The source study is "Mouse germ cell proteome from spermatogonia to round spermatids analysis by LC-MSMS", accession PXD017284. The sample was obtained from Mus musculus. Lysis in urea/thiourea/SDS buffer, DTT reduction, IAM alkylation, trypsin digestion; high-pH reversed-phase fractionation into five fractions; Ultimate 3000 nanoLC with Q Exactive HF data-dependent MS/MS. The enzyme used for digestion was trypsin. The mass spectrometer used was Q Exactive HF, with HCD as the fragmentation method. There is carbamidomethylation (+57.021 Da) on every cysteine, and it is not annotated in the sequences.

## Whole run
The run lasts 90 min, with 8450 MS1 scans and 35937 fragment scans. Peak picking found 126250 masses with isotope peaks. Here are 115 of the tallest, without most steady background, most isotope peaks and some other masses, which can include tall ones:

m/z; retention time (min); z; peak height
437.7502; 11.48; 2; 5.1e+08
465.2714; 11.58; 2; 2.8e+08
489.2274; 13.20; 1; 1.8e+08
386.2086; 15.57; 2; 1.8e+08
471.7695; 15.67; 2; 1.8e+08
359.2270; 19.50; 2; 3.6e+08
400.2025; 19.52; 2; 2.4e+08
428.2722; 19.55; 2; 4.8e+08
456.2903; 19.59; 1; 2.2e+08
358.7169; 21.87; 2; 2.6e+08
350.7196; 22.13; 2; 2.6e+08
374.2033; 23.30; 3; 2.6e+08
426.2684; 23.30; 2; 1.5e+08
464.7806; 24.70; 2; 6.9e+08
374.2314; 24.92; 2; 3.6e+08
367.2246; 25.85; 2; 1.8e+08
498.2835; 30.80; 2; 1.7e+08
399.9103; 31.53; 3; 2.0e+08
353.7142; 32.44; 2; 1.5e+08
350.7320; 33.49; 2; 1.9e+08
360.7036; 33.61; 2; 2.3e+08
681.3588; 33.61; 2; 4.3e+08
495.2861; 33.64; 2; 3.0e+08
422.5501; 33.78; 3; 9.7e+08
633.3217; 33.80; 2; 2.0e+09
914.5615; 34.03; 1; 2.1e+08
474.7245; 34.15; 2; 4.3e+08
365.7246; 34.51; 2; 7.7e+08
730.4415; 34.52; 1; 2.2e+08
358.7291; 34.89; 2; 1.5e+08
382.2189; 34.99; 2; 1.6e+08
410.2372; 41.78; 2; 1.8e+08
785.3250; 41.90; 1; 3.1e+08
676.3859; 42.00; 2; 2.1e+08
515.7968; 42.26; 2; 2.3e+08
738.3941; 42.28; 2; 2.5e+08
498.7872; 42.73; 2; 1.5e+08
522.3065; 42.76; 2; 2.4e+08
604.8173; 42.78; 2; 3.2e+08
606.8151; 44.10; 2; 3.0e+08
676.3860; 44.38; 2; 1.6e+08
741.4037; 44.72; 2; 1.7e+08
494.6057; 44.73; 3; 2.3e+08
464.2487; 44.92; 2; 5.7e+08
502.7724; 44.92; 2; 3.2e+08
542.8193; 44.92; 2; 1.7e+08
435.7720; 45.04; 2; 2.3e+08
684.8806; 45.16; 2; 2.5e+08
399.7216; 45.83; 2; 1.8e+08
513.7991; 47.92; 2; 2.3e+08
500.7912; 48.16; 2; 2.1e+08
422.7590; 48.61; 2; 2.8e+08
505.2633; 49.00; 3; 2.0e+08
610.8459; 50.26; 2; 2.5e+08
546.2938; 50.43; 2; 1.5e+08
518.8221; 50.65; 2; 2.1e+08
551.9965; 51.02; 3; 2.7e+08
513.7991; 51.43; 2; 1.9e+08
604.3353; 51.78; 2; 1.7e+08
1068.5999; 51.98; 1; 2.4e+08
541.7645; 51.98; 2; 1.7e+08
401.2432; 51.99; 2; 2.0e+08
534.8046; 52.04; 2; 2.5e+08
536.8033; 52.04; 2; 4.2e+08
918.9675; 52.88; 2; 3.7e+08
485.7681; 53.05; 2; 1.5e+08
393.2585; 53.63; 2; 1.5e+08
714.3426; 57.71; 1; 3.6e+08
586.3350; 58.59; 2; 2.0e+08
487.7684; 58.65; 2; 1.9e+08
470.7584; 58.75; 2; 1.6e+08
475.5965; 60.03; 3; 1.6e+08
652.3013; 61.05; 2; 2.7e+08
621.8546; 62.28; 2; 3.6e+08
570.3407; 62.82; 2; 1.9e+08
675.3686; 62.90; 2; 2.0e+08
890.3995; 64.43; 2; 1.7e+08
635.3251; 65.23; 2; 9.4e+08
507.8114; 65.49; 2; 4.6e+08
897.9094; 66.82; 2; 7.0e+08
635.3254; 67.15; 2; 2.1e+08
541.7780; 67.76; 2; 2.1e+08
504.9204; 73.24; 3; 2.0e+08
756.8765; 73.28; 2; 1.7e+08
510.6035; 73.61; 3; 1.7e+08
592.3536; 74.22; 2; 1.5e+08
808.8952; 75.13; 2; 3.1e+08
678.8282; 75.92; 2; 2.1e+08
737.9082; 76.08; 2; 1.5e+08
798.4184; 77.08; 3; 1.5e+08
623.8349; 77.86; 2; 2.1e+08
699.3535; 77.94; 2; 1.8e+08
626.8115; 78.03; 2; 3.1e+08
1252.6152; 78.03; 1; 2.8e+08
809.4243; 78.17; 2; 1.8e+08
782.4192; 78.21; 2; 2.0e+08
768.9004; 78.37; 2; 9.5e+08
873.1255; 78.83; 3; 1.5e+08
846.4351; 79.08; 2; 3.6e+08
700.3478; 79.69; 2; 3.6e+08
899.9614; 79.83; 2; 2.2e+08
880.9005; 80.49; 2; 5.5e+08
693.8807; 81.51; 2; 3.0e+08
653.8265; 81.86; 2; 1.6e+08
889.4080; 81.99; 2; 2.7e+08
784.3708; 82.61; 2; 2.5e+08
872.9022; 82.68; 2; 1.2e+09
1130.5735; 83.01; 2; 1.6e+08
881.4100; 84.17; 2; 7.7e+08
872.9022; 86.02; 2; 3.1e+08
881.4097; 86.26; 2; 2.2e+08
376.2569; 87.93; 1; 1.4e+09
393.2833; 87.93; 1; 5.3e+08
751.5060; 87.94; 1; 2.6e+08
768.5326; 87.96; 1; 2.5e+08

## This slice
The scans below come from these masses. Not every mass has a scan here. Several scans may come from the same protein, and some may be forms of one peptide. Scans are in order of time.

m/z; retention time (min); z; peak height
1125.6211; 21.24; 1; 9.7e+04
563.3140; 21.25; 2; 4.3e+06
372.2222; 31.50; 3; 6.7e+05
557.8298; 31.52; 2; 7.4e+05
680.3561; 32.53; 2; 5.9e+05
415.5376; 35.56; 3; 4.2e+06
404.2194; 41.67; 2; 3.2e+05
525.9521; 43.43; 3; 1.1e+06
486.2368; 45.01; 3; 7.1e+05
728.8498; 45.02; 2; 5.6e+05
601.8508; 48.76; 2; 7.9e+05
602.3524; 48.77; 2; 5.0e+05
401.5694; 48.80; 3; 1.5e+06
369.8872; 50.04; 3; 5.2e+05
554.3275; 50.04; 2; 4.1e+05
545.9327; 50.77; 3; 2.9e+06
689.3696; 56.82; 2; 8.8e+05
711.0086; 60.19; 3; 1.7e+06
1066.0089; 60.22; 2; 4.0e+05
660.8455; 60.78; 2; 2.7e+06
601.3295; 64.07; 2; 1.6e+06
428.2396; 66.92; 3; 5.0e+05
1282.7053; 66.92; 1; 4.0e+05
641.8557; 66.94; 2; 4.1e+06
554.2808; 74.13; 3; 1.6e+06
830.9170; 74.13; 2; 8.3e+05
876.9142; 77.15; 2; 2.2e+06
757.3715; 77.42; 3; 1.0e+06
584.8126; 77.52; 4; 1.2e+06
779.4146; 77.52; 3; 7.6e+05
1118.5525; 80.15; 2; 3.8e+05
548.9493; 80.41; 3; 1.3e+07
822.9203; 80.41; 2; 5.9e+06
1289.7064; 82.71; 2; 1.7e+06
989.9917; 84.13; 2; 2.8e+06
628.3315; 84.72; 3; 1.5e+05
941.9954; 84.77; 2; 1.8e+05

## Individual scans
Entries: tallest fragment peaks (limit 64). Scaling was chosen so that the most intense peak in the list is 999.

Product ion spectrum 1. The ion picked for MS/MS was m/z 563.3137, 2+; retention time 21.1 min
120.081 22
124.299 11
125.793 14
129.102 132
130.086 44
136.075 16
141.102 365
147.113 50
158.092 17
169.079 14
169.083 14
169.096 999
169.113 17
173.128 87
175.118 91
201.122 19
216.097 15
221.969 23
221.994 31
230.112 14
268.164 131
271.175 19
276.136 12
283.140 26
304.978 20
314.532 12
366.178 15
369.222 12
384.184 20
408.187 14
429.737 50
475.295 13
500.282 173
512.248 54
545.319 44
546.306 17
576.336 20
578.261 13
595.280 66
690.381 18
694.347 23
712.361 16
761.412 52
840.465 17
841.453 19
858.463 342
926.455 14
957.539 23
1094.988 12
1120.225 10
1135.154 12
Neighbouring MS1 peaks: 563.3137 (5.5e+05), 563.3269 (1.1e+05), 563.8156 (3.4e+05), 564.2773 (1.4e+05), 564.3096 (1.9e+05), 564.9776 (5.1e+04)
Assignment: PAVPANTQTVK (99%)
Peak assignments: 129.102 y1-H2O+; 130.086 y1-NH3+; 141.102 a2+; 147.113 y1+; 169.096 b2+; 173.128 internal-TV-CO; 201.122 internal-TV; 216.097 internal-NT; 230.112 internal-TQ; 268.164 b3+; 283.140 internal-PAN; 384.184 internal-PANT; 429.737 y8++; 475.295 y4+; 512.248 internal-PANTQ; 576.336 y5+; 690.381 y6+; 761.412 y7+; 840.465 y8-H2O+; 841.453 y8-NH3+; 858.463 y8+; 957.539 y9+

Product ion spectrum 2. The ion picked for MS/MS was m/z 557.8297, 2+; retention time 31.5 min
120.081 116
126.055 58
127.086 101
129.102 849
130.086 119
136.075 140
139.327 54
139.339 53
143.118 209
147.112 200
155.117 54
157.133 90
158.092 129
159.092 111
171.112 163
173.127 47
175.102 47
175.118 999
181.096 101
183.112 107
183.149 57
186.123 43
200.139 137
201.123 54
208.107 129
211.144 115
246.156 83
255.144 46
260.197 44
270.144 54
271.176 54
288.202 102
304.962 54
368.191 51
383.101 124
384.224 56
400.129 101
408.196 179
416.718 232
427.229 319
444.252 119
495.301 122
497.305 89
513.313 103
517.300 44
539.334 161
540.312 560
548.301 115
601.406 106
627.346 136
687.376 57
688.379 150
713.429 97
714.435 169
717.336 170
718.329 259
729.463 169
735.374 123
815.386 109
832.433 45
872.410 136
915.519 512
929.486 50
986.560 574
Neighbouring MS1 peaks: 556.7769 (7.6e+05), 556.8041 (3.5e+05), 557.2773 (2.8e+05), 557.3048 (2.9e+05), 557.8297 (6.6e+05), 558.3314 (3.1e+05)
Assignment: KAGEQSILLR (99%)
Peak assignments: 158.092 y1-NH3+; 175.118 y1+; 183.112 b2-NH3+; 200.139 b2+; 271.176 y2-NH3+; 288.202 y2+; 368.191 b4-H2O+; 601.406 y5+; 729.463 y6+; 915.519 y8+; 986.560 y9+

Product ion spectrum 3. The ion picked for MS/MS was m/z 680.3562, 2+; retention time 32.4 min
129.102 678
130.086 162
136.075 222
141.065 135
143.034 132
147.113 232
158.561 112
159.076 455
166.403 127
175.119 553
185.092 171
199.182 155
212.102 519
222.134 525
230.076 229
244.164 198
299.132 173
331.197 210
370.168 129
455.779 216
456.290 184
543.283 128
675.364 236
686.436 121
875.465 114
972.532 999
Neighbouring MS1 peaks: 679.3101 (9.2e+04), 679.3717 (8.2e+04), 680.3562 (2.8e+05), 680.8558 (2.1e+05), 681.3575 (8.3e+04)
Assignment: ASAGTPSLSTGVSPK (90%)
Peak assignments: 129.102 y1-H2O+; 130.086 y1-NH3+; 141.065 b2-H2O+; 147.113 y1+; 159.076 b2+; 185.092 internal-PS; 212.102 b3-H2O+; 244.164 y2+; 331.197 y3+; 370.168 b5-H2O+; 675.364 y7+; 972.532 y10+

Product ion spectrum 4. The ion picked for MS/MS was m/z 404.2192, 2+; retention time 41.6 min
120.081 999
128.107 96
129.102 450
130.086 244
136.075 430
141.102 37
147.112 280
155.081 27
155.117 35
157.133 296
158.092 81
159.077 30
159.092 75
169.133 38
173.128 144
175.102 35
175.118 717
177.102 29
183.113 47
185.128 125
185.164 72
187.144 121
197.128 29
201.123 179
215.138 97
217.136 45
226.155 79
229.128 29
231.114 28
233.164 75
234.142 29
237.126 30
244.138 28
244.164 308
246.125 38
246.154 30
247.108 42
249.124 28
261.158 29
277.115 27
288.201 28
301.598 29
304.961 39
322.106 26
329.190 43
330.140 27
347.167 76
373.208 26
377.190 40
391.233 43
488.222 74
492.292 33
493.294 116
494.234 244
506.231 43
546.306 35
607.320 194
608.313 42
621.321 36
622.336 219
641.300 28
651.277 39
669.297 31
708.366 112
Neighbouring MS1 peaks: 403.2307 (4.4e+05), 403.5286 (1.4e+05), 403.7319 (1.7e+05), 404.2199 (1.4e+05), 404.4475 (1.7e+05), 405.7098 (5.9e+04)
Assignment: VTIFGDR (85%)
Peak assignments: 120.081 immonium F; 158.092 y1-NH3+; 173.128 a2+; 175.118 y1+; 183.113 b2-H2O+; 201.123 b2+; 330.140 y3-NH3+; 347.167 y3+; 494.234 y4+; 607.320 y5+; 708.366 y6+

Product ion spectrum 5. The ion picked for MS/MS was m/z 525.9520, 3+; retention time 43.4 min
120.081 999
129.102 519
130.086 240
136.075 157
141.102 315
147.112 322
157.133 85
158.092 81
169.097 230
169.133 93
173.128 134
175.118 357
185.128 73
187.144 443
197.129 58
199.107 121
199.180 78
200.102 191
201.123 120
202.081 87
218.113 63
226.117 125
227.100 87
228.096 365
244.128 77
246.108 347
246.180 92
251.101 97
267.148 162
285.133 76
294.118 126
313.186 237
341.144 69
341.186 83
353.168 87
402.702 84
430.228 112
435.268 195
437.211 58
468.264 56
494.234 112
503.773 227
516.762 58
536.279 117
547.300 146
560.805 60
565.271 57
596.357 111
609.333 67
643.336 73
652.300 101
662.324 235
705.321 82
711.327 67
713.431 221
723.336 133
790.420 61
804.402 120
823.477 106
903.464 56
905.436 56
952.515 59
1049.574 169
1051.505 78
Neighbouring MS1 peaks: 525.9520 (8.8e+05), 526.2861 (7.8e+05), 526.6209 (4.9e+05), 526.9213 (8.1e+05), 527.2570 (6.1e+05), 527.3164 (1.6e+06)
Assignment: SGTLPAPENIHNVVK (99%)
Peak assignments: 129.102 y1-H2O+; 130.086 y1-NH3+; 147.112 y1+; 173.128 y3++; 218.113 a3+; 228.096 b3-H2O+; 246.108 b3+; 246.180 y2+; 313.186 internal-NVV; 341.144 internal-PEN; 494.234 internal-ENIH; 560.805 y10++; 596.357 y5+; 609.333 y11++; 823.477 y7+; 952.515 y8+; 1049.574 y9+

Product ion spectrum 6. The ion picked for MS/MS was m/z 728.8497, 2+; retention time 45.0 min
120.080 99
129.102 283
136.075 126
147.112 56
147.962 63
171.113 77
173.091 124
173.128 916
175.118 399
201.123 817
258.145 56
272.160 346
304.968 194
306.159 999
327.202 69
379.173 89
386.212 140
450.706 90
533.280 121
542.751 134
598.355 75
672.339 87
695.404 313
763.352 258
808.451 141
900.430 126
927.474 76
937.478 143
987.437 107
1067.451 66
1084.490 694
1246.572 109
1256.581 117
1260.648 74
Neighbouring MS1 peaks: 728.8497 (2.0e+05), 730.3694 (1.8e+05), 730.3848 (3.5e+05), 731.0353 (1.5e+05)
Assignment: TVATPSHGVWDMR (99%)
Peak assignments: 171.113 internal-VA; 173.091 internal-AT; 173.128 a2+; 175.118 y1+; 201.123 b2+; 272.160 b3+; 306.159 y2+; 379.173 internal-PSHG; 450.706 y7++; 542.751 y9++; 763.352 y6+; 987.437 y8+; 1084.490 y9+; 1256.581 y11+

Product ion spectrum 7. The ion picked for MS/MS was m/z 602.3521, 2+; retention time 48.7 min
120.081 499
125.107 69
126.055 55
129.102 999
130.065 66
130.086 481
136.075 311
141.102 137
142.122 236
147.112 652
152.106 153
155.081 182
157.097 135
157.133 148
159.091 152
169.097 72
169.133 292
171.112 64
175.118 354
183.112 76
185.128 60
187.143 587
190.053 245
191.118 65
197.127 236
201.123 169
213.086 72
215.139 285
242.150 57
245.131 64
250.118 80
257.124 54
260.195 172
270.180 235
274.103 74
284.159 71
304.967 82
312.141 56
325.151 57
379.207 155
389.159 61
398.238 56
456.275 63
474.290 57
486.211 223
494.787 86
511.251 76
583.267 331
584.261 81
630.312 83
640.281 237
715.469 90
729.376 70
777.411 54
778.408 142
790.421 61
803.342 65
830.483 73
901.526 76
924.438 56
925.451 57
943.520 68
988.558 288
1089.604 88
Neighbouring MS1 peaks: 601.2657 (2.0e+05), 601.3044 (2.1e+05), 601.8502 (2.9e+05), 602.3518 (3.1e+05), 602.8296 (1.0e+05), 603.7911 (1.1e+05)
Assignment: LTSADLKDVIK picked at isotope +1 (99%)
Peak assignments: 129.102 y1-H2O+; 130.086 y1-NH3+; 147.112 y1+; 187.143 a2+; 197.127 b2-H2O+; 215.139 b2+; 260.195 y2+; 274.103 internal-SAD; 284.159 b3-H2O+; 456.275 y4-H2O+; 474.290 y4+; 494.787 y9++; 715.469 y6+; 830.483 y7+; 901.526 y8+; 943.520 b9+; 988.558 y9+; 1089.604 y10+

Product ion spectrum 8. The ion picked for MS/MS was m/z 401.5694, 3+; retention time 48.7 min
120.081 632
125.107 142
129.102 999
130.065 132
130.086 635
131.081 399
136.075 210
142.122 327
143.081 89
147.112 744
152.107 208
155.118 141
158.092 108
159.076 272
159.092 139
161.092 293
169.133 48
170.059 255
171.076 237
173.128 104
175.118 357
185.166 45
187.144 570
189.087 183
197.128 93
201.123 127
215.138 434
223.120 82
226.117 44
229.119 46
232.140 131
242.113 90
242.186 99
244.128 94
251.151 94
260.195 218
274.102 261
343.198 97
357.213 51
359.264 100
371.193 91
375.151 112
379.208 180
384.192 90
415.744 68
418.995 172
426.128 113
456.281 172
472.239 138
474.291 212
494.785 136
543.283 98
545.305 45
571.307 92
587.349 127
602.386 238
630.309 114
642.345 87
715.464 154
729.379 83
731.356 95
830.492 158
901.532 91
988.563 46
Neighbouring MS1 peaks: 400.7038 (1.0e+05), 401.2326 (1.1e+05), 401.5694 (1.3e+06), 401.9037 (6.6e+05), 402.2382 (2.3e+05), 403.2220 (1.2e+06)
Assignment: LTSADLKDVIK (99%)
Peak assignments: 129.102 y1-H2O+; 130.086 y1-NH3+; 147.112 y1+; 187.144 a2+; 197.128 b2-H2O+; 215.138 b2+; 242.186 y2-H2O+; 260.195 y2+; 274.102 internal-SAD; 343.198 internal-KDV; 357.213 internal-DLK; 359.264 y3+; 375.151 internal-TSAD; 456.281 y4-H2O+; 472.239 internal-DLKD; 474.291 y4+; 494.785 y9++; 545.305 y10++; 602.386 y5+; 715.464 y6+; 830.492 y7+; 901.532 y8+; 988.563 y9+

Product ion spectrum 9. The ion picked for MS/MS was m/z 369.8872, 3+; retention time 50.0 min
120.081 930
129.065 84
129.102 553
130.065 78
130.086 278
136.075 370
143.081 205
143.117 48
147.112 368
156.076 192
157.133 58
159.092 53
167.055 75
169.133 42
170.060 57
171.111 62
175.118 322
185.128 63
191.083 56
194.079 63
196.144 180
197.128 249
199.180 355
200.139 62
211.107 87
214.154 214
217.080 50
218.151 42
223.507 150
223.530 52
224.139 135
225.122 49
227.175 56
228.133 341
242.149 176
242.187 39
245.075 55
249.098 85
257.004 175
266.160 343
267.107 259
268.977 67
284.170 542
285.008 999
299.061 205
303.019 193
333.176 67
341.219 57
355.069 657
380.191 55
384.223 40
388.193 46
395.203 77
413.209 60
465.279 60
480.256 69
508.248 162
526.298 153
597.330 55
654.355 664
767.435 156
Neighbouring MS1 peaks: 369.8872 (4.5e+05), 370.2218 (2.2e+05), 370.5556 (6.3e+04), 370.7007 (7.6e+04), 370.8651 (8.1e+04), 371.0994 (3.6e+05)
Assignment: VQLLGALEHK (99%)
Peak assignments: 129.102 y1-H2O+; 130.086 y1-NH3+; 147.112 y1+; 200.139 a2+; 211.107 b2-NH3+; 228.133 b2+; 242.149 internal-LGA; 266.160 y2-H2O+; 284.170 y2+; 341.219 b3+; 380.191 internal-LEH; 384.223 y7++; 395.203 y3-H2O+; 413.209 y3+; 526.298 y4+; 597.330 y5+; 654.355 y6+; 767.435 y7+

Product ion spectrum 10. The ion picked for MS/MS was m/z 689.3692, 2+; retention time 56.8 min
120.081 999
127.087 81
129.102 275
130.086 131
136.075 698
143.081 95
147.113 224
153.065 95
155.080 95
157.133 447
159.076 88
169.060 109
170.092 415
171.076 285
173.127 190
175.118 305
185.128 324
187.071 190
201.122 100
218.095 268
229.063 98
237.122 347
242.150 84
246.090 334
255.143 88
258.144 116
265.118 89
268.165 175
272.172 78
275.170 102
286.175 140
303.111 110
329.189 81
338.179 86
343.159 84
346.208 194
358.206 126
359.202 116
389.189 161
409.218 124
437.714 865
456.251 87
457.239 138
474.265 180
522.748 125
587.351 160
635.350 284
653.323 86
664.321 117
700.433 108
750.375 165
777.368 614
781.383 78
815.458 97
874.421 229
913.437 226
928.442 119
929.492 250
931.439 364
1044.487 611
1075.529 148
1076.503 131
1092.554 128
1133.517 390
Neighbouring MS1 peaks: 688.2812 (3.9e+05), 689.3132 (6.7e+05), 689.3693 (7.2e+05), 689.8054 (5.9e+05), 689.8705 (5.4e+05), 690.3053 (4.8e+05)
Assignment: ALTYNDLIQAQK (99%)
Peak assignments: 129.102 y1-H2O+; 130.086 y1-NH3+; 136.075 immonium Y; 147.113 y1+; 157.133 a2+; 185.128 b2+; 258.144 y2-NH3+; 268.165 b3-H2O+; 275.170 y2+; 286.175 b3+; 343.159 internal-NDL; 346.208 y3+; 456.251 y8-H2O++; 457.239 y4-NH3+; 474.265 y4+; 587.351 y5+; 700.433 y6+; 815.458 y7+; 1075.529 y9-NH3+; 1092.554 y9+

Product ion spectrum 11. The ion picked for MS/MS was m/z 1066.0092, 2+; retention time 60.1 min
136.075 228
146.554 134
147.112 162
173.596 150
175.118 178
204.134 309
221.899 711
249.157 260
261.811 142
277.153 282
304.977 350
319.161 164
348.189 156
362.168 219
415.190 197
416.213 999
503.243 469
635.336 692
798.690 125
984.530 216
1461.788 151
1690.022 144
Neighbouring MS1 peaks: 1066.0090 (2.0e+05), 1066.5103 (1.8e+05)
Assignment: YIAEPSMHSMPAVTLSPN[+0.9840]GK (85%)
Peak assignments: 136.075 immonium Y; 147.112 y1+; 204.134 y2+; 249.157 a2+; 277.153 b2+; 319.161 y3+; 348.189 b3+; 416.213 y4+; 503.243 y5+; 984.530 y10+

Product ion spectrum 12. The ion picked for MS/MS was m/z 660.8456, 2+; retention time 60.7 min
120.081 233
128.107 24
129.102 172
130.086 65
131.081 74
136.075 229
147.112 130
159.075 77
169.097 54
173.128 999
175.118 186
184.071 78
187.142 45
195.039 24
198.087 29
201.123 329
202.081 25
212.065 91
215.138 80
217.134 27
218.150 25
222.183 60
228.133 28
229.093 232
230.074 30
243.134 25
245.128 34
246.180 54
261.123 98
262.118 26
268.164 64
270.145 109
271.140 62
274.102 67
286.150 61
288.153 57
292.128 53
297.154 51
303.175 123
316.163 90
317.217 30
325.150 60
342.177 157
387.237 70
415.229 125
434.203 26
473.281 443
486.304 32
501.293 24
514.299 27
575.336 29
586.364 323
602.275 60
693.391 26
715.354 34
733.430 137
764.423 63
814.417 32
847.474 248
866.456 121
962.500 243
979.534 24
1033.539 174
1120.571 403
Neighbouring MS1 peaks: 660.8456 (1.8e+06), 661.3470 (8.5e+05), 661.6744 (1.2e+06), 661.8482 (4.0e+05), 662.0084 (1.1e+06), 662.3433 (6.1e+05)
Assignment: SLSADNFIGIQR (99%)
Peak assignments: 120.081 immonium F; 131.081 internal-SA-CO; 159.075 internal-SA; 173.128 a2+; 175.118 y1+; 201.123 b2+; 202.081 internal-DN-CO; 230.074 internal-DN; 262.118 internal-NF; 270.145 b3-H2O+; 274.102 internal-SAD; 286.150 y2-NH3+; 288.153 b3+; 303.175 y2+; 473.281 y4+; 586.364 y5+; 733.430 y6+; 847.474 y7+; 962.500 y8+; 1033.539 y9+; 1120.571 y10+
Apparently also in the isolation window: KEENTLVQNYAAQYIAK [z=3] - 147.112 y1+; 218.150 y2+; 602.275 b5+; 693.391 y6+; 715.354 b6+; 764.423 y7+

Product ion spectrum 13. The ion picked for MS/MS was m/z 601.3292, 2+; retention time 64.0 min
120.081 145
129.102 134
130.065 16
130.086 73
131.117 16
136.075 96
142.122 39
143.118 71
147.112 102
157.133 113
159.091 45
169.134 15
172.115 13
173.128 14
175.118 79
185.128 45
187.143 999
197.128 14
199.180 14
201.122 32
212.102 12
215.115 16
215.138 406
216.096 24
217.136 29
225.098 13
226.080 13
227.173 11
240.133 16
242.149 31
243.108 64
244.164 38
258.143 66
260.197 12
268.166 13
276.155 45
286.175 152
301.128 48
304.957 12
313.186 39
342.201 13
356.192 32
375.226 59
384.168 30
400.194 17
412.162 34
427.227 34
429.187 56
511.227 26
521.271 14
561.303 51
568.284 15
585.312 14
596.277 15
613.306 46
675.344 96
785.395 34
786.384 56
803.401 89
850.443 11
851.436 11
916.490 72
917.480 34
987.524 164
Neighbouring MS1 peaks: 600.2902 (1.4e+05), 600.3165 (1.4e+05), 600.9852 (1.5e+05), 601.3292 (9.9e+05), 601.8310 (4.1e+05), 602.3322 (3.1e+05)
Assignment: TLAIQNWVEK (99%)
Peak assignments: 129.102 y1-H2O+; 130.086 y1-NH3+; 147.112 y1+; 157.133 internal-LA-CO; 159.091 immonium W; 185.128 internal-LA; 187.143 a2+; 197.128 b2-H2O+; 215.115 internal-QN-CO; 215.138 b2+; 242.149 internal-IQ; 243.108 internal-QN; 258.143 y2-H2O+; 268.166 b3-H2O+; 276.155 y2+; 286.175 b3+; 301.128 internal-NW; 313.186 internal-AIQ; 356.192 internal-IQN; 375.226 y3+; 400.194 internal-NWV; 427.227 internal-AIQN; 429.187 internal-QNW; 561.303 y4+; 675.344 y5+; 785.395 y6-H2O+; 803.401 y6+; 916.490 y7+; 987.524 y8+

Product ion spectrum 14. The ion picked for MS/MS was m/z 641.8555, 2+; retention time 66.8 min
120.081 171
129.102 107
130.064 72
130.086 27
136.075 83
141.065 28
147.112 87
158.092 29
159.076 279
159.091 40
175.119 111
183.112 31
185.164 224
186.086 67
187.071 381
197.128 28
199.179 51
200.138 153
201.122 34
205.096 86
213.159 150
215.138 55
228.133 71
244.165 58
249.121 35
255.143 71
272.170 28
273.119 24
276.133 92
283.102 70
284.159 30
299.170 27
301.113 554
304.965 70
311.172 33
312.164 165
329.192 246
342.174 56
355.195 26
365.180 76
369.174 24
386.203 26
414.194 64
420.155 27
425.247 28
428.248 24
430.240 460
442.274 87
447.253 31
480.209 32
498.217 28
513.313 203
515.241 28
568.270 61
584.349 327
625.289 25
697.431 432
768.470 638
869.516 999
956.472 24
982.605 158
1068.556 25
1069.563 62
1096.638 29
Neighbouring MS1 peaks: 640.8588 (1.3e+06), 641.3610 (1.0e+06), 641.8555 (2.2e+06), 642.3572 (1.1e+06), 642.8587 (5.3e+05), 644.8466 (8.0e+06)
Assignment: DANLTALAAIGPR (99%)
Peak assignments: 158.092 y1-NH3+; 159.076 a2+; 175.119 y1+; 186.086 internal-AN; 187.071 b2+; 197.128 internal-LT-H2O; 200.138 internal-NL-CO; 215.138 internal-LT; 228.133 internal-NL; 255.143 y2-NH3+; 272.170 y2+; 273.119 a3+; 283.102 b3-H2O+; 299.170 internal-ANL; 301.113 b3+; 312.164 y3-NH3+; 329.192 y3+; 386.203 a4+; 414.194 b4+; 425.247 y4-NH3+; 442.274 y4+; 498.217 b5-NH3+; 513.313 y5+; 515.241 b5+; 568.270 b6-H2O+; 584.349 y6+; 697.431 y7+; 768.470 y8+; 869.516 y9+; 982.605 y10+; 1096.638 y11+

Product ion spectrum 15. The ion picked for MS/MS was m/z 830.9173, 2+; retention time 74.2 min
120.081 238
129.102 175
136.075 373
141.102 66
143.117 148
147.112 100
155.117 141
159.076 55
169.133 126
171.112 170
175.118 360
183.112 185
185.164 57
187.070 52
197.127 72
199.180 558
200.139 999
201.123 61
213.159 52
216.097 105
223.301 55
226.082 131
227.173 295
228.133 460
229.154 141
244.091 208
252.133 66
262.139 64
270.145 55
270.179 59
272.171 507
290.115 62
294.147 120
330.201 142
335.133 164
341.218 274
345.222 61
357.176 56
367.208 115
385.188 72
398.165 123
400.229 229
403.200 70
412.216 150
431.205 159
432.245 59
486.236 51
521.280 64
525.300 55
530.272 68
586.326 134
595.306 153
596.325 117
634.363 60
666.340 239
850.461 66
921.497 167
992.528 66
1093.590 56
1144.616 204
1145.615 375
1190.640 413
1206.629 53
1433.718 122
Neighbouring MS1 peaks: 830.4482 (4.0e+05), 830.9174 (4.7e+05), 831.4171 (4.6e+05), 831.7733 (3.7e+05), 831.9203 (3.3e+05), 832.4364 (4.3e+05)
Assignment: NIYGNIEDLVVHM[+15.9949]K (90%)
Peak assignments: 129.102 y1-H2O+; 136.075 immonium Y; 147.112 y1+; 200.139 a2+; 228.133 b2+; 294.147 y2+; 335.133 internal-YGN; 357.176 internal-NIE; 367.208 y3-CH4SO+; 431.205 y3+; 530.272 y4+

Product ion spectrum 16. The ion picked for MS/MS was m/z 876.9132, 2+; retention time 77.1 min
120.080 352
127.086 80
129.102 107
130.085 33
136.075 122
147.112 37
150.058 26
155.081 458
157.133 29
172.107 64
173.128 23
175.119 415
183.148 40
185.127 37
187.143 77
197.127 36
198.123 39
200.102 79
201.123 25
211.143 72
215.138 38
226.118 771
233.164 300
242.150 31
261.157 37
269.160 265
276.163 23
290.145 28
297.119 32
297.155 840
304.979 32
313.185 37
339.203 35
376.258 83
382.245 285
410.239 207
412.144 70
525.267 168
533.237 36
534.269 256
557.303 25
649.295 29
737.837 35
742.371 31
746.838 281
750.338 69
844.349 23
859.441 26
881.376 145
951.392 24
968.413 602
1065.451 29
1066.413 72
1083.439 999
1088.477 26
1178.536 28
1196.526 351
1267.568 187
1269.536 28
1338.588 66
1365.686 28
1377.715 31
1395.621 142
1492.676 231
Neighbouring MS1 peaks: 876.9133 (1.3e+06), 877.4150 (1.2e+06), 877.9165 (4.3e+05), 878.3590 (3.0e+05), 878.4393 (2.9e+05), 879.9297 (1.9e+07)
Assignment: MHHHEHHHLQAPNK (80%)
Peak assignments: 129.102 y1-H2O+; 130.085 y1-NH3+; 147.112 y1+; 261.157 y2+; 297.155 internal-QAP; 313.185 internal-LQA; 410.239 internal-LQAP; 525.267 internal-HHHL; 557.303 y5+; 737.837 b12-H2O++; 746.838 b12++; 1083.439 b8+; 1196.526 b9+; 1395.621 b11+; 1492.676 b12+

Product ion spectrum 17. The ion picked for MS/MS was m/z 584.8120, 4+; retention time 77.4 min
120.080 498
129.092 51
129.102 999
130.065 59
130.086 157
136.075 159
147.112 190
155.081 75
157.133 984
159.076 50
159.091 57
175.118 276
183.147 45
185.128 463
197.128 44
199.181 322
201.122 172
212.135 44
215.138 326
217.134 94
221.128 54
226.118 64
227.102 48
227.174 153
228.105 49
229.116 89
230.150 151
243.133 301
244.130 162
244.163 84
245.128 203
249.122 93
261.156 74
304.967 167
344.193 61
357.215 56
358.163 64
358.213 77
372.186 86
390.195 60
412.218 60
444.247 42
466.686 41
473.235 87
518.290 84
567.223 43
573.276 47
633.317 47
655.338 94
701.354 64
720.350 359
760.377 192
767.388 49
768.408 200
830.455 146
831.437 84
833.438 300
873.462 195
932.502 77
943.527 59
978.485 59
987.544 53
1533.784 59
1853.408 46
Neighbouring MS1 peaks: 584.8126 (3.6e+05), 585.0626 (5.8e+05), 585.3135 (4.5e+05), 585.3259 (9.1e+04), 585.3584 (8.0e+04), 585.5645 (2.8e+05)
Assignment: ALIEFTKPFVEEVISDKENK (99%)
Peak assignments: 120.080 immonium F; 129.102 y1-H2O+; 130.086 y1-NH3+; 147.112 y1+; 157.133 a2+; 185.128 b2+; 199.181 internal-LI-CO; 201.122 internal-IS; 215.138 internal-IE-CO; 217.134 internal-PF-CO; 221.128 internal-FT-CO; 227.174 internal-LI; 229.116 internal-VE; 230.150 internal-TK; 243.133 internal-IE; 244.130 y2-NH3+; 245.128 internal-PF; 249.122 internal-FT; 261.156 y2+; 344.193 internal-PFV; 372.186 y3-H2O+; 390.195 y3+; 444.247 internal-ISDK; 473.235 internal-PFVE; 518.290 y4+; 633.317 y5+; 720.350 y6+; 767.388 y13++; 831.437 y14++; 833.438 y7+; 873.462 y15-NH3++; 932.502 y8+; 1533.784 y13+

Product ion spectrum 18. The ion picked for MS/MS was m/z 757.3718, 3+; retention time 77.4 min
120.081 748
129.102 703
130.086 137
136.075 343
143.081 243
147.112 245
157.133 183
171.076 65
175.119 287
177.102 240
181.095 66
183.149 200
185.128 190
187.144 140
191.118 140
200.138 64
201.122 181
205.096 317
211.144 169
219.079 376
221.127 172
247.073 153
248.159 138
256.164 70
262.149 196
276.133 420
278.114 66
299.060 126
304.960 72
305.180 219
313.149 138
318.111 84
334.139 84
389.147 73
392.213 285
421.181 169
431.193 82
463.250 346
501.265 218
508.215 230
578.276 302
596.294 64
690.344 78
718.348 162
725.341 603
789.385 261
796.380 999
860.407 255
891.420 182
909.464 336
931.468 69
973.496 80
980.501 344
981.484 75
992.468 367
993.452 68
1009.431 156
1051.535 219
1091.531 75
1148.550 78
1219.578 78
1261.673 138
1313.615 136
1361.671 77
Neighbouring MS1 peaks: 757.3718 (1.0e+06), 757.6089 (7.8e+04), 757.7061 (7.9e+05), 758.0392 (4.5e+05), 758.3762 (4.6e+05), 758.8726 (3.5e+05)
Assignment: AAN[+0.9840]MIPAHDSPLAALAFDASGTK (98%)
Peak assignments: 120.081 immonium F; 129.102 y1-H2O+; 130.086 y1-NH3+; 143.081 b2+; 147.112 y1+; 157.133 internal-LA-CO; 183.149 internal-IP-CO; 185.128 internal-LA; 211.144 internal-IP; 219.079 internal-N[+0.9840]M-CO; 247.073 internal-N[+0.9840]M; 248.159 y2+; 256.164 internal-LAA; 305.180 y3+; 318.111 internal-AN[+0.9840]M; 334.139 internal-AFD; 389.147 b4+; 392.213 y4+; 421.181 internal-PAHD; 431.193 internal-AN[+0.9840]MI; 463.250 y5+; 508.215 internal-PAHDS; 578.276 y6+; 725.341 y7+; 796.380 y8+; 909.464 y9+; 980.501 y10+; 1009.431 b10+; 1051.535 y11+; 1091.531 y22-NH3++; 1219.578 b12+; 1261.673 y13+

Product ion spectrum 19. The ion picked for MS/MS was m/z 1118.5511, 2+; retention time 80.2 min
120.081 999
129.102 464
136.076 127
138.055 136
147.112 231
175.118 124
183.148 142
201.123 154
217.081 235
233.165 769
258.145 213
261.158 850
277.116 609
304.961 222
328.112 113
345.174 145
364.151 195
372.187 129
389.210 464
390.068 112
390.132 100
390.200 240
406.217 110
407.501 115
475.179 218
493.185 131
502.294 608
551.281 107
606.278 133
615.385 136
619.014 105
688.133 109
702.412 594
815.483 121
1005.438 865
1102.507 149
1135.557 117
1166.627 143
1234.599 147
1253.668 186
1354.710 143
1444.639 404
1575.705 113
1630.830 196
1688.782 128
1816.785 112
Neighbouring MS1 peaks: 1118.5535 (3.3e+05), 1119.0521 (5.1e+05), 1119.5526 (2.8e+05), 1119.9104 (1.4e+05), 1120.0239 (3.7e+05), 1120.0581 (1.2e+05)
Assignment: LFESEFETSSTYISILNQK (99%)
Peak assignments: 120.081 immonium F; 129.102 y1-H2O+; 136.076 immonium Y; 147.112 y1+; 201.123 internal-IS; 217.081 internal-ES; 233.165 a2+; 258.145 y2-NH3+; 261.158 b2+; 277.116 internal-FE; 364.151 internal-FES; 372.187 b3-H2O+; 389.210 y3+; 390.200 b3+; 502.294 y4+; 606.278 b5+; 615.385 y5+; 702.412 y6+; 815.483 y7+; 1166.627 y10+; 1253.668 y11+; 1354.710 y12+; 1630.830 y14+

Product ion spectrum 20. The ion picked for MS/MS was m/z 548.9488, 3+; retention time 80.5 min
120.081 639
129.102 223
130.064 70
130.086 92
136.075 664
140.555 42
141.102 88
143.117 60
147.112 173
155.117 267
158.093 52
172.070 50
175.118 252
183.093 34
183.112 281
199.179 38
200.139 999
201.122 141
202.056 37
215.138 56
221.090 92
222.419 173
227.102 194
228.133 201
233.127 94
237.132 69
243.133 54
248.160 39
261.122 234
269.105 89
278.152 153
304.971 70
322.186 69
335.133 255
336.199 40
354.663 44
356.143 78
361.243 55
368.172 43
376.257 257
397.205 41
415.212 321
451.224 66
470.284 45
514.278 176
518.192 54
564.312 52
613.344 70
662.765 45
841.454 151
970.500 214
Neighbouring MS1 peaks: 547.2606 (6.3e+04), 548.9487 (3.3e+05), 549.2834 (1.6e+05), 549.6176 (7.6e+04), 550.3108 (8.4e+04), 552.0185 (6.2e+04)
Compared with scan 15, the neutral mass is about 16.00 Da lighter. The peaks in common include that scan's b2+ and y1+. Moved by the same mass: scan 15's y2+ to 278.152, y3+ to 415.212, y4+ to 514.278.
Assignment: NIYGNIEDLVVHMK (99%)
Peak assignments: 129.102 y1-H2O+; 130.086 y1-NH3+; 136.075 immonium Y; 147.112 y1+; 172.070 internal-GN; 200.139 a2+; 215.138 internal-IE-CO; 221.090 internal-YG; 228.133 b2+; 237.132 internal-VH; 243.133 internal-IE; 269.105 internal-HM; 278.152 y2+; 335.133 internal-YGN; 336.199 internal-VVH; 368.172 internal-VHM; 415.212 y3+; 514.278 y4+; 613.344 y5+; 841.454 y7+; 970.500 y8+

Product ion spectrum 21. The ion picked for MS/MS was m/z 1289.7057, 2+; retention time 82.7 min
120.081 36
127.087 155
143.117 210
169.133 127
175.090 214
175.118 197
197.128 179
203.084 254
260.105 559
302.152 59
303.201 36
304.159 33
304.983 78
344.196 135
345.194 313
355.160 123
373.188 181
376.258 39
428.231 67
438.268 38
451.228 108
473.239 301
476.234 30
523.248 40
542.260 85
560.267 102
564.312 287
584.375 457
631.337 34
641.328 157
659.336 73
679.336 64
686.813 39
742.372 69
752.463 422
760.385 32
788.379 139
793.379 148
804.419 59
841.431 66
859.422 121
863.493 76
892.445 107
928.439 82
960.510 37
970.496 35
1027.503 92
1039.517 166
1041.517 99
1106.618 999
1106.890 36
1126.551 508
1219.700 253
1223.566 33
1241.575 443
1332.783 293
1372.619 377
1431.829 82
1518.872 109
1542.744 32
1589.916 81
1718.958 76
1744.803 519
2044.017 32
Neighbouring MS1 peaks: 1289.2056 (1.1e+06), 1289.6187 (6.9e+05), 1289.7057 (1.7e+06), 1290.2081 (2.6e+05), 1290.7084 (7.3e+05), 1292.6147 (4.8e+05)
Assignment: TVPVFESVEASVLLPEQPAPALGVK picked at isotope +1 (90%)
Peak assignments: 120.081 immonium F; 303.201 y3+; 344.196 internal-PVF; 355.160 internal-PEQ; 438.268 internal-PALGV; 473.239 internal-PVFE; 523.248 internal-PEQPA; 560.267 internal-PVFES; 584.375 y6+; 659.336 internal-PVFESV; 742.372 b7-H2O+; 752.463 y8+; 760.385 b7+; 863.493 y9-NH3+; 1041.517 b10-H2O+; 1106.618 y11+; 1219.700 y12+; 1332.783 y13+; 1518.872 y15+; 1589.916 y16+; 1718.958 y17+

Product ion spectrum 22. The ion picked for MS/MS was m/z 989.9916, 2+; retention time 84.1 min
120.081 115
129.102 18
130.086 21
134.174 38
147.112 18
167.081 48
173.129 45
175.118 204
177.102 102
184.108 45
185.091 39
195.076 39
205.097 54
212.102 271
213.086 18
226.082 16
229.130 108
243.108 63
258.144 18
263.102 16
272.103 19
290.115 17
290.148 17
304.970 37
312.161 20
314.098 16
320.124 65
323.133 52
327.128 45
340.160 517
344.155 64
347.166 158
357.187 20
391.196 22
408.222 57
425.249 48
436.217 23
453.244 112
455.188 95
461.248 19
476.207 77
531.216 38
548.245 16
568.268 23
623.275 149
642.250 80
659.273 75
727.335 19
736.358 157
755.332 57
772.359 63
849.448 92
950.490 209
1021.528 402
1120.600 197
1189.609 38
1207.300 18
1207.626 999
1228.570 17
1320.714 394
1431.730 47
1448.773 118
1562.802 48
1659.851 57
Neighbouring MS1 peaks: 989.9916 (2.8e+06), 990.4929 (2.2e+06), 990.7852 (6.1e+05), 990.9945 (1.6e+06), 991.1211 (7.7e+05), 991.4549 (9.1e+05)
Assignment: GFDPNQISVATLLFEGDR (99%)
Peak assignments: 120.081 immonium F; 175.118 y1+; 177.102 a2+; 184.108 internal-PN-CO; 185.091 internal-DP-CO; 205.097 b2+; 212.102 internal-PN; 213.086 internal-DP; 243.108 internal-NQ; 258.144 internal-SVA; 263.102 internal-FD; 290.148 y2+; 320.124 b3+; 327.128 internal-DPN; 340.160 internal-PNQ; 347.166 y3+; 453.244 internal-PNQI; 455.188 internal-DPNQ; 476.207 y4+; 531.216 b5+; 623.275 y5+; 642.250 b6-NH3+; 659.273 b6+; 736.358 y6+; 755.332 b7-NH3+; 772.359 b7+; 849.448 y7+; 950.490 y8+; 1021.528 y9+; 1120.600 y10+; 1189.609 y11-H2O+; 1207.626 y11+; 1320.714 y12+; 1431.730 y13-NH3+; 1448.773 y13+; 1562.802 y14+; 1659.851 y15+

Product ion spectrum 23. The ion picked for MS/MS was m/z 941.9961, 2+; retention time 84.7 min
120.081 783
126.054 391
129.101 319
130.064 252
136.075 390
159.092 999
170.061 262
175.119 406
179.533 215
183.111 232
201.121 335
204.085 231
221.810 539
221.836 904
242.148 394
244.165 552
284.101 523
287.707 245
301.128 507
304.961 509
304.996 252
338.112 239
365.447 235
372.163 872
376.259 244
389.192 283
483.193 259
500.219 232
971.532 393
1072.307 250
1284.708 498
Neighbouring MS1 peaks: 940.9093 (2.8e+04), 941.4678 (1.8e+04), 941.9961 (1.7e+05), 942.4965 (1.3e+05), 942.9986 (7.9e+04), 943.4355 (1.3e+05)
Assignment: WNAQVAEIAEELATLPK (90%)
Peak assignments: 129.101 y1-H2O+; 159.092 immonium W; 244.165 y2+; 284.101 b2-NH3+; 301.128 b2+; 372.163 b3+; 483.193 b4-NH3+; 500.219 b4+; 971.532 y9+; 1284.708 y12+

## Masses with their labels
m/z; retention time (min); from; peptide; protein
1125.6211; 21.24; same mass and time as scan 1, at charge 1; PAVPANTQTVK; Taf4b
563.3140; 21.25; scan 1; PAVPANTQTVK; Taf4b
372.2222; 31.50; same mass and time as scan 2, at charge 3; KAGEQSILLR; Dync2h1
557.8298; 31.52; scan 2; KAGEQSILLR; Dync2h1
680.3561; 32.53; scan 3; ASAGTPSLSTGVSPK; Dot1l
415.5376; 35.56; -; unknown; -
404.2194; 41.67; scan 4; VTIFGDR; Ago3
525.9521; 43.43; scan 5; SGTLPAPENIHNVVK; Piga
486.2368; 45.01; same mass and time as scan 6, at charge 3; TVATPSHGVWDMR; Ago3
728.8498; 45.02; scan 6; TVATPSHGVWDMR; Ago3
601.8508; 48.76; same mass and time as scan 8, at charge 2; LTSADLKDVIK; Dync2h1
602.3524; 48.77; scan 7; LTSADLKDVIK picked at isotope +1; Dync2h1
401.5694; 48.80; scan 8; LTSADLKDVIK; Dync2h1
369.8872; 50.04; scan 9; VQLLGALEHK; Piga
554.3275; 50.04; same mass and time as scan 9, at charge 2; VQLLGALEHK; Piga
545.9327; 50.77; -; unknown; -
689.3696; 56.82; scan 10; ALTYNDLIQAQK; Dot1l
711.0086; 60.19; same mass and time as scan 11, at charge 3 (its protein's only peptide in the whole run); YIAEPSMHSMPAVTLSPN[+0.9840]GK; Cdc40 (rests on one peptide)
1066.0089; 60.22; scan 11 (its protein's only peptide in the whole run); YIAEPSMHSMPAVTLSPN[+0.9840]GK; Cdc40 (rests on one peptide)
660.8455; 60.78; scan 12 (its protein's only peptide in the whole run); SLSADNFIGIQR; Ccnyl1 (rests on one peptide)
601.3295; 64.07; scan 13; TLAIQNWVEK; Dync2h1
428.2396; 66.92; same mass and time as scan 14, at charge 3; DANLTALAAIGPR; Taf4b
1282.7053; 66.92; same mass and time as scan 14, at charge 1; DANLTALAAIGPR; Taf4b
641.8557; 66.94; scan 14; DANLTALAAIGPR; Taf4b
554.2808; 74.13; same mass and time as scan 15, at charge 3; NIYGNIEDLVVHM[+15.9949]K; Agps
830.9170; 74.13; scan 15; NIYGNIEDLVVHM[+15.9949]K; Agps
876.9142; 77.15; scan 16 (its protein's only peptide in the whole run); MHHHEHHHLQAPNK (uncertain); C1galt1c1, if the peptide is right (rests on one peptide)
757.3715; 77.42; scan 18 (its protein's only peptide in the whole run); AAN[+0.9840]MIPAHDSPLAALAFDASGTK; Wipi2 (rests on one peptide)
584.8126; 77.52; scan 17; ALIEFTKPFVEEVISDKENK; Glmn
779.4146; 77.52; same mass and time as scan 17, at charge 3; ALIEFTKPFVEEVISDKENK; Glmn
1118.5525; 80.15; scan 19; LFESEFETSSTYISILNQK; Dmxl2
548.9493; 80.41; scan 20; NIYGNIEDLVVHMK; Agps
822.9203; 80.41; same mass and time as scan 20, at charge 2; NIYGNIEDLVVHMK; Agps
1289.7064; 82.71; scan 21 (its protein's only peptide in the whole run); TVPVFESVEASVLLPEQPAPALGVK picked at isotope +1; Tbl3 (rests on one peptide)
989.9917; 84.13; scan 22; GFDPNQISVATLLFEGDR; Agps
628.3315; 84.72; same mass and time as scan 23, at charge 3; WNAQVAEIAEELATLPK; Dync2h1
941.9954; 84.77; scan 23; WNAQVAEIAEELATLPK; Dync2h1

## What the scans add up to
- Scans 1 and 14: 2 peptides of Transcription initiation factor TFIID subunit 4B (Taf4b, G5E8Z2). These scans cover residues 147-157 and 774-786 of its 850 residues.
- Scans 2, 7, 8, 13 and 23: 4 peptides of Cytoplasmic dynein 2 heavy chain 1 (Dync2h1, Q45VK7). These scans cover residues 2602-2612, 2916-2925, 3185-3201 and 4147-4156 of its 4306 residues.
- Scans 3 and 10: 2 peptides of Histone-lysine N-methyltransferase, H3 lysine-79 specific (Dot1l, H9LAN6). These scans cover residues 556-567 and 1093-1107 of its 1736 residues.
- Scans 4 and 6: 2 peptides of Protein argonaute-3 (Ago3, Q8CJF9). These scans cover residues 76-82 and 427-439 of its 860 residues.
- Scans 5 and 9: 2 peptides of Phosphatidylinositol N-acetylglucosaminyltransferase subunit A (Piga, Q64323). These scans cover residues 285-294 and 369-383 of its 485 residues.
- Scans 15, 20 and 22: 2 peptides of Alkyldihydroxyacetonephosphate synthase, peroxisomal (Agps, Q8C0I1). These scans cover residues 311-324 and 444-461 of its 645 residues.